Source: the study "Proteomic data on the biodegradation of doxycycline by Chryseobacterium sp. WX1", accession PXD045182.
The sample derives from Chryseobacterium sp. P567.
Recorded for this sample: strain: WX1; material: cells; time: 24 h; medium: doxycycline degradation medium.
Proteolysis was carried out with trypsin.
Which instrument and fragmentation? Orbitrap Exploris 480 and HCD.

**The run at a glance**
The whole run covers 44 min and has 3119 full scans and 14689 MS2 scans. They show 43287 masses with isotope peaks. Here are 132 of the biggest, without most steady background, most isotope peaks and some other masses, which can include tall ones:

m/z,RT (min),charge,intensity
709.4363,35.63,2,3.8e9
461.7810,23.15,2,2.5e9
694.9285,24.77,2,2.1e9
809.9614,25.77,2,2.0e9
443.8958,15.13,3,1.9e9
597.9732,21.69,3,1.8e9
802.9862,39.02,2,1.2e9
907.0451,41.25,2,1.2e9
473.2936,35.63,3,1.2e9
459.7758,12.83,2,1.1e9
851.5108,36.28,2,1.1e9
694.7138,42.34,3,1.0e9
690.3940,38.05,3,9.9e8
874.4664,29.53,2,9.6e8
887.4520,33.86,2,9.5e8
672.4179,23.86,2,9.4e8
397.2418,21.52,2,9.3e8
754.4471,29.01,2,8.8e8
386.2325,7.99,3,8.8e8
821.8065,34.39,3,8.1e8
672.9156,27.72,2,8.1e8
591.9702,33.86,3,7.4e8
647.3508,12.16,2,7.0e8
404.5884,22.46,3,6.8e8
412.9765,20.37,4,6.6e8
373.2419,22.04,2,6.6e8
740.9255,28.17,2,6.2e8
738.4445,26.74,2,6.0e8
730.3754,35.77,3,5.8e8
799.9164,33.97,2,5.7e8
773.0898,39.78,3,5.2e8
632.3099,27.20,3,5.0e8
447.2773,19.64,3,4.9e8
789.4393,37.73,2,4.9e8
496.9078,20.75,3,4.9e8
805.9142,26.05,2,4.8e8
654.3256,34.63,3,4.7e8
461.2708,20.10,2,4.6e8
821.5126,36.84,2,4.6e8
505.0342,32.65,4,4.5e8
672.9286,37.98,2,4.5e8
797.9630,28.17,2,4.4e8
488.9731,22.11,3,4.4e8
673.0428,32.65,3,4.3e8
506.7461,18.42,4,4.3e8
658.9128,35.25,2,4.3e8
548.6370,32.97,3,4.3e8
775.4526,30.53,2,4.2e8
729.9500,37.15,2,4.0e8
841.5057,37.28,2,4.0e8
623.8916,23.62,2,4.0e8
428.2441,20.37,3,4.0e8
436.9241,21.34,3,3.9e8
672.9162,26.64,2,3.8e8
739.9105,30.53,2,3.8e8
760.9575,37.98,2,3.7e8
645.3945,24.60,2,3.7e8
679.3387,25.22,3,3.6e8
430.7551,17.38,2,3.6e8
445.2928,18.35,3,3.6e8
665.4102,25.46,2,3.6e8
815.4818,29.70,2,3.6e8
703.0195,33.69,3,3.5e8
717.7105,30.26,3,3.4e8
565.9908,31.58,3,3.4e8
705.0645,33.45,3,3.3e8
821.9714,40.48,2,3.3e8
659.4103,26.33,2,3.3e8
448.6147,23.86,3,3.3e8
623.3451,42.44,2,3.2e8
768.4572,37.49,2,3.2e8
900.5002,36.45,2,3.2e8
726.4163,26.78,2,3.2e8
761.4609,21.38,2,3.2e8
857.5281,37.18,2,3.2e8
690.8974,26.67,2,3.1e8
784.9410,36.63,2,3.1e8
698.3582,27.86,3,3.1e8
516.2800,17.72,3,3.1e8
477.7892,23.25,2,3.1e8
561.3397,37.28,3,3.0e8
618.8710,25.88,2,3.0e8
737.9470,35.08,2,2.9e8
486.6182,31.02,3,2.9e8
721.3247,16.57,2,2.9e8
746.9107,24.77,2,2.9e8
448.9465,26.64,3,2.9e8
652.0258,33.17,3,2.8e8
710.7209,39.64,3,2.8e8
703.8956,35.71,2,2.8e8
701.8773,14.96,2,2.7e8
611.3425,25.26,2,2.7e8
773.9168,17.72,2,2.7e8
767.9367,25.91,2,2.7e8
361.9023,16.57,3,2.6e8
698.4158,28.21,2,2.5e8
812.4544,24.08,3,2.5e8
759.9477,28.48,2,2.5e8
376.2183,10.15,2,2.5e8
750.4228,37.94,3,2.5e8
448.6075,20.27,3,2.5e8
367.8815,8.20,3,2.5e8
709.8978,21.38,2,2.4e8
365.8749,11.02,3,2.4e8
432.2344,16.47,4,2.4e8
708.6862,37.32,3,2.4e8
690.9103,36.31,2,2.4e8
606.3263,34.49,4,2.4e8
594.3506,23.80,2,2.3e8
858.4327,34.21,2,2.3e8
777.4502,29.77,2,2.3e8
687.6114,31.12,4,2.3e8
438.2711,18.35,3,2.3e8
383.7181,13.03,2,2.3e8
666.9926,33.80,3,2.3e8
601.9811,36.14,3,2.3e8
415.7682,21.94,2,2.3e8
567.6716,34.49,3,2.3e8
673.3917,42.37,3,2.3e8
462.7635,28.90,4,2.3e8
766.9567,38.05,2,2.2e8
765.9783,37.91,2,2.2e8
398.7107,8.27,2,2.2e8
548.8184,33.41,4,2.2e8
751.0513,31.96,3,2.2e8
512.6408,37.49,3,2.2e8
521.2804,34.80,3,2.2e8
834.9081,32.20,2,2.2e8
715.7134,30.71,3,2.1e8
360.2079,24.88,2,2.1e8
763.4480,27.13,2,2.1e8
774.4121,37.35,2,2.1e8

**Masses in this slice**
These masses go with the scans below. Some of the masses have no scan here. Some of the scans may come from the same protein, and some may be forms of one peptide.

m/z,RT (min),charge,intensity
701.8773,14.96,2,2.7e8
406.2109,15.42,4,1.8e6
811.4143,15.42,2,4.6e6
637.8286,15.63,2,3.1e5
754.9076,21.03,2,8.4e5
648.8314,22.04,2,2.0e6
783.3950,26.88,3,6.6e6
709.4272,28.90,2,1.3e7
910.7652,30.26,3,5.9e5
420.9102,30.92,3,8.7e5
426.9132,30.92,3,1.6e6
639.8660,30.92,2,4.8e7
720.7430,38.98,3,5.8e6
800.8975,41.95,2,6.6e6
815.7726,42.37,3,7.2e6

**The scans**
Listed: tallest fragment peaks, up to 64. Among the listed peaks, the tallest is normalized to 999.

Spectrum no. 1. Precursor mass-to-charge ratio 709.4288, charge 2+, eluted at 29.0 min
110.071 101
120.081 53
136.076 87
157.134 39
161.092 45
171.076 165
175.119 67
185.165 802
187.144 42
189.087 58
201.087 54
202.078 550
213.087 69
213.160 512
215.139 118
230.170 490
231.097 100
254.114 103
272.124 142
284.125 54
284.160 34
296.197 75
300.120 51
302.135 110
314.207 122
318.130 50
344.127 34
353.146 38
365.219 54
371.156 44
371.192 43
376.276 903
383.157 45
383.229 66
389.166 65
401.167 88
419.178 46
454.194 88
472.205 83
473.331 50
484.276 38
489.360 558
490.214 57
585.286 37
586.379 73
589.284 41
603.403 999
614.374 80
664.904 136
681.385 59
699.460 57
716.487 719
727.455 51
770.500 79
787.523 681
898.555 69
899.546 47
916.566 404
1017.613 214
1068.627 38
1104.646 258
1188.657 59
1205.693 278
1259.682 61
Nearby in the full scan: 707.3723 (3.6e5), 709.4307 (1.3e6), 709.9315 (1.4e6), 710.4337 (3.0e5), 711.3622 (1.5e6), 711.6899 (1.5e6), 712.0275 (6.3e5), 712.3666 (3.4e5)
Matched peaks: y_1 (376.276), y_2 (489.360), y_3 (603.403), y_4 (716.487), y_5 (787.523), y_6 (916.566), y_7 (1017.613), y_8 (1104.646), y_9 (1205.693), b_2 (213.160), b_3 (314.207), y_3-NH3 (586.379), y_4-NH3 (699.460), y_5-NH3 (770.500), y_6-H2O (898.555), y_6-NH3 (899.546), y_9-NH3 (1188.657), b_3-H2O (296.197), b_4-H2O (383.229), b_5-H2O (484.276), a_2 (185.165), int. TS-CO (161.092), int. TS-H2O (171.076), int. IT-CO (187.144), int. TS (189.087), int. EA (201.087), int. TE-H2O (213.087), int. IT (215.139), int. TE (231.097), int. TEA-H2O (284.125), int. STE-H2O (300.120), int. TEA (302.135), int. STE (318.130), int. STEA (389.166), int. TSTE (419.178), cleaved tag (230.170)
Sequence: VITSTEALNLK(+229.16)
Probability: 0.99
Close rivals: none found
From: Dihydrolipoyl dehydrogenase (lpdA, A0A411DQB5, Chryseobacterium indologenes)

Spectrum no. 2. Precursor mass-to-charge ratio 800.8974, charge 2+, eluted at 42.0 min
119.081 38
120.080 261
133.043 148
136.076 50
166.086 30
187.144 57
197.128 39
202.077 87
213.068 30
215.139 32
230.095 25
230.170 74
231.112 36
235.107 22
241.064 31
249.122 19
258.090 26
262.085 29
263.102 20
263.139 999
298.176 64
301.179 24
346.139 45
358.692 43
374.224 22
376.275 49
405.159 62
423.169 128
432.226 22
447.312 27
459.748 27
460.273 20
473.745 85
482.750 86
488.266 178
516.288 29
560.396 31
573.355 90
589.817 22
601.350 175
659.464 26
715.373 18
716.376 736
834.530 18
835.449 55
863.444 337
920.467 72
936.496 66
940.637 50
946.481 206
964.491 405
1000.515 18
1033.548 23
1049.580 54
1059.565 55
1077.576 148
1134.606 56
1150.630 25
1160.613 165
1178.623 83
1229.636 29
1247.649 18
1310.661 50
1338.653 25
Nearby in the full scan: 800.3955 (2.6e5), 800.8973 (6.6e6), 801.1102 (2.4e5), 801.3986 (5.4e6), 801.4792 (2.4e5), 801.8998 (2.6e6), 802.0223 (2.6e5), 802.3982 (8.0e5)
Matched peaks: y_1 (166.086), y_2 (263.139), y_3 (423.169), b_2 (374.224), b_3 (488.266), b_4 (601.350), b_5 (716.376), b_6 (863.444), b_7 (964.491), b_8 (1077.576), b_9 (1178.623), b_10 (1338.653), y_3-H2O (405.159), b_7-H2O (946.481), b_8-H2O (1059.565), b_9-H2O (1160.613), a_3 (460.273), a_4 (573.355), a_6 (835.449), a_7 (936.496), a_8 (1049.580), a_9 (1150.630), a_10 (1310.661), int. TL-CO (187.144), int. TL-H2O (197.128), int. TL (215.139), int. C(+57.02)P-CO (230.095), int. FT-H2O (231.112), int. DF-CO (235.107), int. FT (249.122), int. C(+57.02)P (258.090), int. TC(+57.02) (262.085), int. DF (263.102), imm F (120.080), imm C(cam) (133.043), cleaved tag (230.170)
Sequence: (+229.16)-GSNIDFTLTC(+57.02)PF
Probability: 0.99
Close rivals: none found
From: Riboflavin synthase (EG352_12815, A0A1Z3W549, Chryseobacterium indologenes)

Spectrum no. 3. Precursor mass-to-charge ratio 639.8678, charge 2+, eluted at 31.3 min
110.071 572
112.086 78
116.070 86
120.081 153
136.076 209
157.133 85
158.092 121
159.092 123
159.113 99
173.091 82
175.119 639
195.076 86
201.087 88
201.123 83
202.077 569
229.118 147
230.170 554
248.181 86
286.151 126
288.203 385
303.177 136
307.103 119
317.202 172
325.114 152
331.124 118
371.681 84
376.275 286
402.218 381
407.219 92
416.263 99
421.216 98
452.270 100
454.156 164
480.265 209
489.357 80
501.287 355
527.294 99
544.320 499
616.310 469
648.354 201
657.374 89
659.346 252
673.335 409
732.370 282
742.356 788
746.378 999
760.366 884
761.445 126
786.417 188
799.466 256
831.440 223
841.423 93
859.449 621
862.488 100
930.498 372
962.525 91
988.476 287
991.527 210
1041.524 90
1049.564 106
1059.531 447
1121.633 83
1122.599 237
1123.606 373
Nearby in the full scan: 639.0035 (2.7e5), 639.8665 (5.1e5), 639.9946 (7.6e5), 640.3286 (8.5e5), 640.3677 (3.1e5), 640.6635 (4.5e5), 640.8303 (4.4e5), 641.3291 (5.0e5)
Matched peaks: y_1 (175.119), y_2 (288.203), y_7 (799.466), y_8 (962.525), b_1 (317.202), b_2 (480.265), b_4 (648.354), b_5 (761.445), b_6 (862.488), b_7 (991.527), y_1-NH3 (158.092), a_2 (452.270), imm R-NH3 (112.086), imm Y (136.076), cleaved tag (230.170)
Sequence: (+229.16)-SYPALTELR
Probability: 0.99
Close rivals: none found
From: Amino acid adenylation domain-containing protein (EG352_15500, A0AAD1DWC7, Chryseobacterium indologenes)

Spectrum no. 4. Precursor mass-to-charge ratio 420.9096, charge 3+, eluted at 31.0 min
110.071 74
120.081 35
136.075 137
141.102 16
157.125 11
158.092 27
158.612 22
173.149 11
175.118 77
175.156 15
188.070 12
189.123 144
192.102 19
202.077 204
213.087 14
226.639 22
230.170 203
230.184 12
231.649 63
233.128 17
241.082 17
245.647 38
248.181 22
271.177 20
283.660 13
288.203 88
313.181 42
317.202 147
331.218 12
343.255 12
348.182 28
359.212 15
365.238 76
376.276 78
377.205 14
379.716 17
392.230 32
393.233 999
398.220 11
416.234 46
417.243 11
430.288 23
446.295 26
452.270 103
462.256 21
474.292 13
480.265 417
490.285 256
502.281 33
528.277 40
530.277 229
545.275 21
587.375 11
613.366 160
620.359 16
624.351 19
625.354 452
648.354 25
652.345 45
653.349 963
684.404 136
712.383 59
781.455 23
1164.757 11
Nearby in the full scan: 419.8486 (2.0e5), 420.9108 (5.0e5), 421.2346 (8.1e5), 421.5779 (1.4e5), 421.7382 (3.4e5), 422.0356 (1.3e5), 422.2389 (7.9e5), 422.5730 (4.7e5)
Compared with scan 3, the neutral mass is about 18.01 Da lighter. The peaks in common include scan 3's b_1, b_2, b_4, y_1 and y_2. Shifted by that mass: that scan's y_7 to 781.455.
Matched peaks: y_1 (175.118), y_2 (288.203), y_3 (417.243), y_5 (613.366), y_6 (684.404), y_7 (781.455), b_1 (317.202), b_2 (480.265), b_4 (648.354), y_1-NH3 (158.092), y_2-NH3 (271.177), b_2-H2O (462.256), a_2 (452.270), a_4 (620.359), imm Y (136.075), cleaved tag (230.170)
Sequence: (+229.16)-SYPALT(-18.01)ELR
Probability: 0.85
Close rivals: something unlisted [0.15]
From: Amino acid adenylation domain-containing protein (EG352_15500, A0AAD1DWC7, Chryseobacterium indologenes)

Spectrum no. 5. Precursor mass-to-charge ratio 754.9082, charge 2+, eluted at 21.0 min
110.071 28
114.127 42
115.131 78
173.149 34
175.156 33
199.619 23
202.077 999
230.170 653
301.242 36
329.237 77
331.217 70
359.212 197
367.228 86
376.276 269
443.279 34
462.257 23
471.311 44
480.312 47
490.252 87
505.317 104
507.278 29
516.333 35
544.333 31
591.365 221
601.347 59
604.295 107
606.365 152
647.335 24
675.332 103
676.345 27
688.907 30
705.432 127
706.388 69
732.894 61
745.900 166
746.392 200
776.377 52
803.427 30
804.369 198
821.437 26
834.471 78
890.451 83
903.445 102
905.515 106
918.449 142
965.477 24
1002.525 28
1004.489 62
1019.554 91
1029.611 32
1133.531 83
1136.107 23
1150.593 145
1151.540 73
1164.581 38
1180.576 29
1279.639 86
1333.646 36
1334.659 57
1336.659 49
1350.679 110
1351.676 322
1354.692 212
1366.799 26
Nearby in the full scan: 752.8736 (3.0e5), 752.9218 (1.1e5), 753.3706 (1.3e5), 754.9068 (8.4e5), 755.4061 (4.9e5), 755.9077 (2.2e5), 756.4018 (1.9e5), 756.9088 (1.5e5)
Matched peaks: y_1 (376.276), y_2 (505.317), y_3 (606.365), y_4 (705.432), y_5 (834.471), y_6 (905.515), y_7 (1019.554), y_8 (1150.593), b_1 (359.212), b_2 (490.252), b_3 (604.295), b_4 (675.332), b_5 (804.369), b_6 (903.445), b_7 (1004.489), b_8 (1133.531), y_7-NH3 (1002.525), a_1 (331.217), a_2 (462.257), a_4 (647.335), a_5 (776.377), precursor-H2O++ (745.900), precursor-NH3++ (746.392), cleaved tag (230.170)
Sequence: (+229.16)-EMNAEVTEK(+229.16)
Probability: 0.99
Close rivals: none found
From: Phospholipase (EU348_06760, A0A411DKL8, Chryseobacterium indologenes)

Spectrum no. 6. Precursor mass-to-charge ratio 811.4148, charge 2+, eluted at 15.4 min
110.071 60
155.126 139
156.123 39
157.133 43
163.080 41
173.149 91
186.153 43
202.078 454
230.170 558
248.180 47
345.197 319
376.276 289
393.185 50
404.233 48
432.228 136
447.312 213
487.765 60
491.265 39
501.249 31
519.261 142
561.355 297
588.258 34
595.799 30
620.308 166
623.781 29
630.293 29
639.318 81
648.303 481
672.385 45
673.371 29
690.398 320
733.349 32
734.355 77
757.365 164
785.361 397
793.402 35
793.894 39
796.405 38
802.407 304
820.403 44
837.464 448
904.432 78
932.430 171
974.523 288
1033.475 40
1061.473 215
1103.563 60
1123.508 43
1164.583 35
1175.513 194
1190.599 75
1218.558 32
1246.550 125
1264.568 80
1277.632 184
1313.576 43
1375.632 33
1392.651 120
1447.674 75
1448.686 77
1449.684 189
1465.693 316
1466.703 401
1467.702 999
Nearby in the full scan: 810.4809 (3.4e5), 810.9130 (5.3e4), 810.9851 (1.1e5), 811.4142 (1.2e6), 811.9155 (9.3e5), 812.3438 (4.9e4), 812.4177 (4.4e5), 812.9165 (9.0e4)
Matched peaks: y_1 (376.276), y_2 (447.312), y_3 (561.355), y_4 (690.398), y_5 (837.464), y_6 (974.523), y_6++ (487.765), y_7 (1103.563), y_8 (1190.599), y_8++ (595.799), y_9 (1277.632), y_9++ (639.318), b_1 (345.197), b_2 (432.228), b_3 (519.261), b_4 (648.303), b_5 (785.361), b_5++ (393.185), b_6 (932.430), b_7 (1061.473), b_8 (1175.513), b_8++ (588.258), b_9 (1246.550), b_9++ (623.781), y_4-H2O (672.385), y_4-NH3 (673.371), b_3-H2O (501.249), b_4-H2O (630.293), a_2 (404.233), a_3 (491.265), a_4 (620.308), a_5 (757.365), a_6 (904.432), a_7 (1033.475), a_9 (1218.558), precursor-H2O++ (802.407), imm H (110.071), cleaved tag (230.170)
Sequence: (+229.16)-DSSEHFENAK(+229.16)
Probability: 0.99
Close rivals: none found
From: Dihydrolipoyl dehydrogenase (lpdA, A0A411DQB5, Chryseobacterium indologenes)

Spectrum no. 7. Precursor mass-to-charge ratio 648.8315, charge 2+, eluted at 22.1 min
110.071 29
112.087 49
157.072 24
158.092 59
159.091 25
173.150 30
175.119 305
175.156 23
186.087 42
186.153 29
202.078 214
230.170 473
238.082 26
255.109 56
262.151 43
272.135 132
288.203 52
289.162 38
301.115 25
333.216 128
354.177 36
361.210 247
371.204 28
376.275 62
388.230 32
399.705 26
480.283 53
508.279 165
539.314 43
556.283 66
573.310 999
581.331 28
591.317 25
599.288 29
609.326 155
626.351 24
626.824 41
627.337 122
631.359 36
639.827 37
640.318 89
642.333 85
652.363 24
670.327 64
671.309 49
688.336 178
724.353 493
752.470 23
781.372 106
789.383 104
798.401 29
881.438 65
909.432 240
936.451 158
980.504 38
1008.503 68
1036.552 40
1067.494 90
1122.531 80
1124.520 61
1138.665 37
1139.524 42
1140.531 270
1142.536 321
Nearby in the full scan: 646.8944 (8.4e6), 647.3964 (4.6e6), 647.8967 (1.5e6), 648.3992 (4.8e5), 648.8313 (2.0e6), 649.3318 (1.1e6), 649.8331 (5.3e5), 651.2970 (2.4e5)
Matched peaks: y_1 (175.119), y_2 (289.162), y_3 (388.230), y_5 (573.310), y_6 (688.336), y_7 (789.383), y_8 (936.451), b_1 (361.210), b_2 (508.279), b_3 (609.326), b_4 (724.353), b_5 (781.372), b_6 (909.432), b_7 (1008.503), y_1-NH3 (158.092), y_2-NH3 (272.135), y_3-NH3 (371.204), y_5-NH3 (556.283), y_6-NH3 (671.309), b_3-H2O (591.317), a_1 (333.216), a_2 (480.283), a_3 (581.331), a_6 (881.438), a_7 (980.504), precursor-H2O++ (639.827), precursor-NH3++ (640.318), int. GQ (186.087), int. N(+0.98)GQ (301.115), imm R-NH3 (112.087), cleaved tag (230.170)
Sequence: (+229.16)-MFTN(+0.98)GQVNR
Probability: 0.99
Close rivals: none found
From: T9SS type A sorting domain-containing protein (EU348_07845, A0A411DL53, Chryseobacterium indologenes)

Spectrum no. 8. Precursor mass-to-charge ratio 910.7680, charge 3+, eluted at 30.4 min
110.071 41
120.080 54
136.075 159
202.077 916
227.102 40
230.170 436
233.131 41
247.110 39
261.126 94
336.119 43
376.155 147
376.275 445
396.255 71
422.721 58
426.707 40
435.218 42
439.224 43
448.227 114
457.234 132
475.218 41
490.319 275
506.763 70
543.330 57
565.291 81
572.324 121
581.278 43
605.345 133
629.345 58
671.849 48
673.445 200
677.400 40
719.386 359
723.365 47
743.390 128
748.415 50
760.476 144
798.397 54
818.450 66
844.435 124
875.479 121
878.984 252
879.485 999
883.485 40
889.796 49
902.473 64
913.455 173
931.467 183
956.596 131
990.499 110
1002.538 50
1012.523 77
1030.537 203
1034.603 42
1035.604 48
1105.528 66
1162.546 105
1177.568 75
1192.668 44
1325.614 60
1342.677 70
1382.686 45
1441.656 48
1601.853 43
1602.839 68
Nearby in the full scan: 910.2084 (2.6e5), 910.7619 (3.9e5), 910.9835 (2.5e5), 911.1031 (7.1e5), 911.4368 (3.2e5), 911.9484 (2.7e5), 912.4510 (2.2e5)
Matched peaks: y_1 (376.275), y_2 (490.319), y_3 (605.345), y_4 (719.386), y_5 (818.450), y_6 (875.479), y_7 (990.499), y_8 (1105.528), y_9 (1162.546), y_10 (1325.614), b_3 (572.324), b_4 (629.345), b_5 (743.390), b_6 (844.435), b_7 (931.467), b_8 (1030.537), b_9 (1177.568), b_7-H2O (913.455), b_8-H2O (1012.523), a_8 (1002.538), int. DYG (336.119), int. M(+15.99)LD (376.155), int. VM(+15.99)LD (475.218), imm Y (136.075), cleaved tag (230.170)
Sequence: (+229.16)-LNDGNTSVM(+15.99)LDYGDN(+0.98)GVNDNK(+229.16)
Probability: 0.99
Close rivals: none found
From: Uncharacterized protein (EU348_02320, A0A411DIA5, Chryseobacterium indologenes)

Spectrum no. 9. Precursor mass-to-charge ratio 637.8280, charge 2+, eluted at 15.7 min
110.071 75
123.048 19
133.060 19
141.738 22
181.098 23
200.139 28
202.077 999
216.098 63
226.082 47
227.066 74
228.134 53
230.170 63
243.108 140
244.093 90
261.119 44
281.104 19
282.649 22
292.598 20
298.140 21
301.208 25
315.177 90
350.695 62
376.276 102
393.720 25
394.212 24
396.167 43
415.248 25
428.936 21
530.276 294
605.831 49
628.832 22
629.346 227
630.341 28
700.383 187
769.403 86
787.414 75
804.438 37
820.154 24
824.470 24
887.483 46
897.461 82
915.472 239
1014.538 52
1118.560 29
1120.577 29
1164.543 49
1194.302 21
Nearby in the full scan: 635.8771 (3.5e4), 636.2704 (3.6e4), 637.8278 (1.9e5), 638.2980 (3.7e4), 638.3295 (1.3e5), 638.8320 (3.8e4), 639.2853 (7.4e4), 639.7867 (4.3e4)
Matched peaks: y_1 (133.060), y_2 (261.119), b_1 (301.208), b_2 (415.248), b_3 (530.276), b_4 (629.346), b_5 (700.383), b_6 (787.414), b_7 (915.472), b_8 (1014.538), y_2-H2O (243.108), y_2-NH3 (244.093), b_6-H2O (769.403), b_7-H2O (897.461), a_7 (887.483), cleaved tag (230.170)
Sequence: (+229.16)-ANDVASQVQN
Probability: 0.99
Close rivals: none found
From: YtxH domain-containing protein (EG352_04570, A0A1Z3W0W3, Chryseobacterium indologenes)

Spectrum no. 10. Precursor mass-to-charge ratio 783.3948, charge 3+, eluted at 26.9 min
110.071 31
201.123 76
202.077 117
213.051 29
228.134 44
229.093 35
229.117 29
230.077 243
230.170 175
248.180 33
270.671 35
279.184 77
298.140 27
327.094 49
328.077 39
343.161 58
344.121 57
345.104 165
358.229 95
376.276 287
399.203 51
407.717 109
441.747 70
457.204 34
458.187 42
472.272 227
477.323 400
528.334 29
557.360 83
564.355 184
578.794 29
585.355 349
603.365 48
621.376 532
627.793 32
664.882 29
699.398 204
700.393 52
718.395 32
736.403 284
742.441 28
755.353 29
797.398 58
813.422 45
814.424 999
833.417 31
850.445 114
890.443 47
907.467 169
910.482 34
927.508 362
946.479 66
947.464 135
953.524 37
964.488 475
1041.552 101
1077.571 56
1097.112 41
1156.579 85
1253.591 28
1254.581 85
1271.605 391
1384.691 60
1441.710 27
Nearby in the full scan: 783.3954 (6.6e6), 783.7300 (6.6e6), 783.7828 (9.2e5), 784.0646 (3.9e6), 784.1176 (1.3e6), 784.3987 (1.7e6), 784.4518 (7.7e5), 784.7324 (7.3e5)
Matched peaks: y_1 (376.276), y_2 (477.323), y_3 (564.355), y_4 (621.376), y_5 (736.403), y_6 (850.445), y_7 (907.467), y_8 (964.488), y_9 (1077.571), b_1 (358.229), b_2 (472.272), b_3 (585.355), b_4 (699.398), b_5 (814.424), b_6 (927.508), b_7 (1041.552), b_8 (1156.579), b_9 (1271.605), b_10 (1384.691), b_11 (1441.710), y_4-H2O (603.365), y_5-H2O (718.395), y_6-NH3 (833.417), y_7-NH3 (890.443), y_8-H2O (946.479), y_8-NH3 (947.464), b_5-NH3 (797.398), b_6-NH3 (910.482), b_9-H2O (1253.591), b_9-NH3 (1254.581), a_3 (557.360), int. DI-CO (201.123), int. NI (228.134), int. GGN (229.093), int. DI (229.117), int. ND (230.077), int. IND (343.161), int. GGND (344.121), int. NDD (345.104), int. NIND (457.204), int. DIND (458.187), cleaved tag (230.170)
Sequence: (+229.16)-QNINDINDDLGGNDGSTK(+229.16)
Probability: 0.99
Close rivals: none found
From: Uncharacterized protein (EU348_02320, A0A411DIA5, Chryseobacterium indologenes)

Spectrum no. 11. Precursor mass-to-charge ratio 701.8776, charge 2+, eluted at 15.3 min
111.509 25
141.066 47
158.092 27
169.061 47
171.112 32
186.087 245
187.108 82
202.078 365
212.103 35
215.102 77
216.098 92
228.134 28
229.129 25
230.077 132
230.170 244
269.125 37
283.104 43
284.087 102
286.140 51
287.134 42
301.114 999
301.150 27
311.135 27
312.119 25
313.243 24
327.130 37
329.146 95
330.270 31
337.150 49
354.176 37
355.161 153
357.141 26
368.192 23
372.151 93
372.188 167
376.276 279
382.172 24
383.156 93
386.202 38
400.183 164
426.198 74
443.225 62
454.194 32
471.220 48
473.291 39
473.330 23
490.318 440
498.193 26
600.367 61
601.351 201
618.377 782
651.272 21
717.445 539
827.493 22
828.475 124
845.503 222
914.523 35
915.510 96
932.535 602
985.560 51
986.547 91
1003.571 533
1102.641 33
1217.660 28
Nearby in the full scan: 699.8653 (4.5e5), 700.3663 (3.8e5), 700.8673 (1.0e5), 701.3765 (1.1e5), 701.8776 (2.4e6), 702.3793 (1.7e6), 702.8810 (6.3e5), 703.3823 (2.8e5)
Matched peaks: y_1 (376.276), y_2 (490.318), y_3 (618.377), y_4 (717.445), y_5 (845.503), y_6 (932.535), y_7 (1003.571), y_8 (1102.641), y_9 (1217.660), b_2 (186.087), b_3 (301.114), b_4 (400.183), b_5 (471.220), y_2-NH3 (473.291), y_3-H2O (600.367), y_3-NH3 (601.351), y_5-NH3 (828.475), y_6-H2O (914.523), y_6-NH3 (915.510), y_7-H2O (985.560), y_7-NH3 (986.547), b_2-NH3 (169.061), b_3-H2O (283.104), b_3-NH3 (284.087), b_4-H2O (382.172), b_4-NH3 (383.156), b_5-NH3 (454.194), a_2 (158.092), a_4 (372.188), a_5 (443.225), int. VA (171.112), int. DV-CO (187.108), int. DV (215.102), int. SQ (216.098), int. QV (228.134), int. ND (230.077), int. ASQ-H2O (269.125), int. DVA (286.140), int. ASQ (287.134), int. NDV (329.146), int. VASQ (386.202), cleaved tag (230.170)
Sequence: ANDVASQVQNK(+229.16)
Probability: 0.99
Close rivals: none found
From: YtxH domain-containing protein (EG352_04570, A0A1Z3W0W3, Chryseobacterium indologenes)

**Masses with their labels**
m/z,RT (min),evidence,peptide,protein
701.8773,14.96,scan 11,ANDVASQVQNK(+229.16),YtxH domain-containing protein (A0A1Z3W0W3)
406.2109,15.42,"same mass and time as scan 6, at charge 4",(+229.16)-DSSEHFENAK(+229.16),lpdA
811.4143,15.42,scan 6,(+229.16)-DSSEHFENAK(+229.16),lpdA
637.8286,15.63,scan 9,(+229.16)-ANDVASQVQN,YtxH domain-containing protein (A0A1Z3W0W3)
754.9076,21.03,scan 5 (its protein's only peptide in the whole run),(+229.16)-EMNAEVTEK(+229.16),Phospholipase (A0A411DKL8) (rests on one peptide)
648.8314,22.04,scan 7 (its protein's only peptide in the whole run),(+229.16)-MFTN(+0.98)GQVNR,T9SS type A sorting domain-containing protein (A0A411DL53) (rests on one peptide)
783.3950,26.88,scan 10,(+229.16)-QNINDINDDLGGNDGSTK(+229.16),Uncharacterized protein (A0A411DIA5)
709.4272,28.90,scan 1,VITSTEALNLK(+229.16),lpdA
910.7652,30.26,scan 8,(+229.16)-LNDGNTSVM(+15.99)LDYGDN(+0.98)GVNDNK(+229.16),Uncharacterized protein (A0A411DIA5)
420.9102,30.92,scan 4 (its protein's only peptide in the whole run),(+229.16)-SYPALT(-18.01)ELR,Amino acid adenylation domain-containing protein (A0AAD1DWC7) (rests on one peptide)
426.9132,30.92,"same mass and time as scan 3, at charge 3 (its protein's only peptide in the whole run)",(+229.16)-SYPALTELR,Amino acid adenylation domain-containing protein (A0AAD1DWC7) (rests on one peptide)
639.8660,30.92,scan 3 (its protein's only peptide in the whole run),(+229.16)-SYPALTELR,Amino acid adenylation domain-containing protein (A0AAD1DWC7) (rests on one peptide)
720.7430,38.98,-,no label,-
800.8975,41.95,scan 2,(+229.16)-GSNIDFTLTC(+57.02)PF,Riboflavin synthase (A0A1Z3W549)
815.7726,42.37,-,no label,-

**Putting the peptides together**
- Scans 1 and 6: 2 peptides of Dihydrolipoyl dehydrogenase (lpdA, A0A411DQB5, Chryseobacterium indologenes). These scans cover residues 55-64 and 161-171 of its 467 residues.
- Scans 8 and 10: 2 peptides of Uncharacterized protein (EU348_02320, A0A411DIA5, Chryseobacterium indologenes). These scans cover residues 120-140 and 197-214 of its 222 residues.
- Scans 9 and 11: 2 peptides of YtxH domain-containing protein (EG352_04570, A0A1Z3W0W3, Chryseobacterium indologenes). These scans cover residues 55-65 of its 78 residues.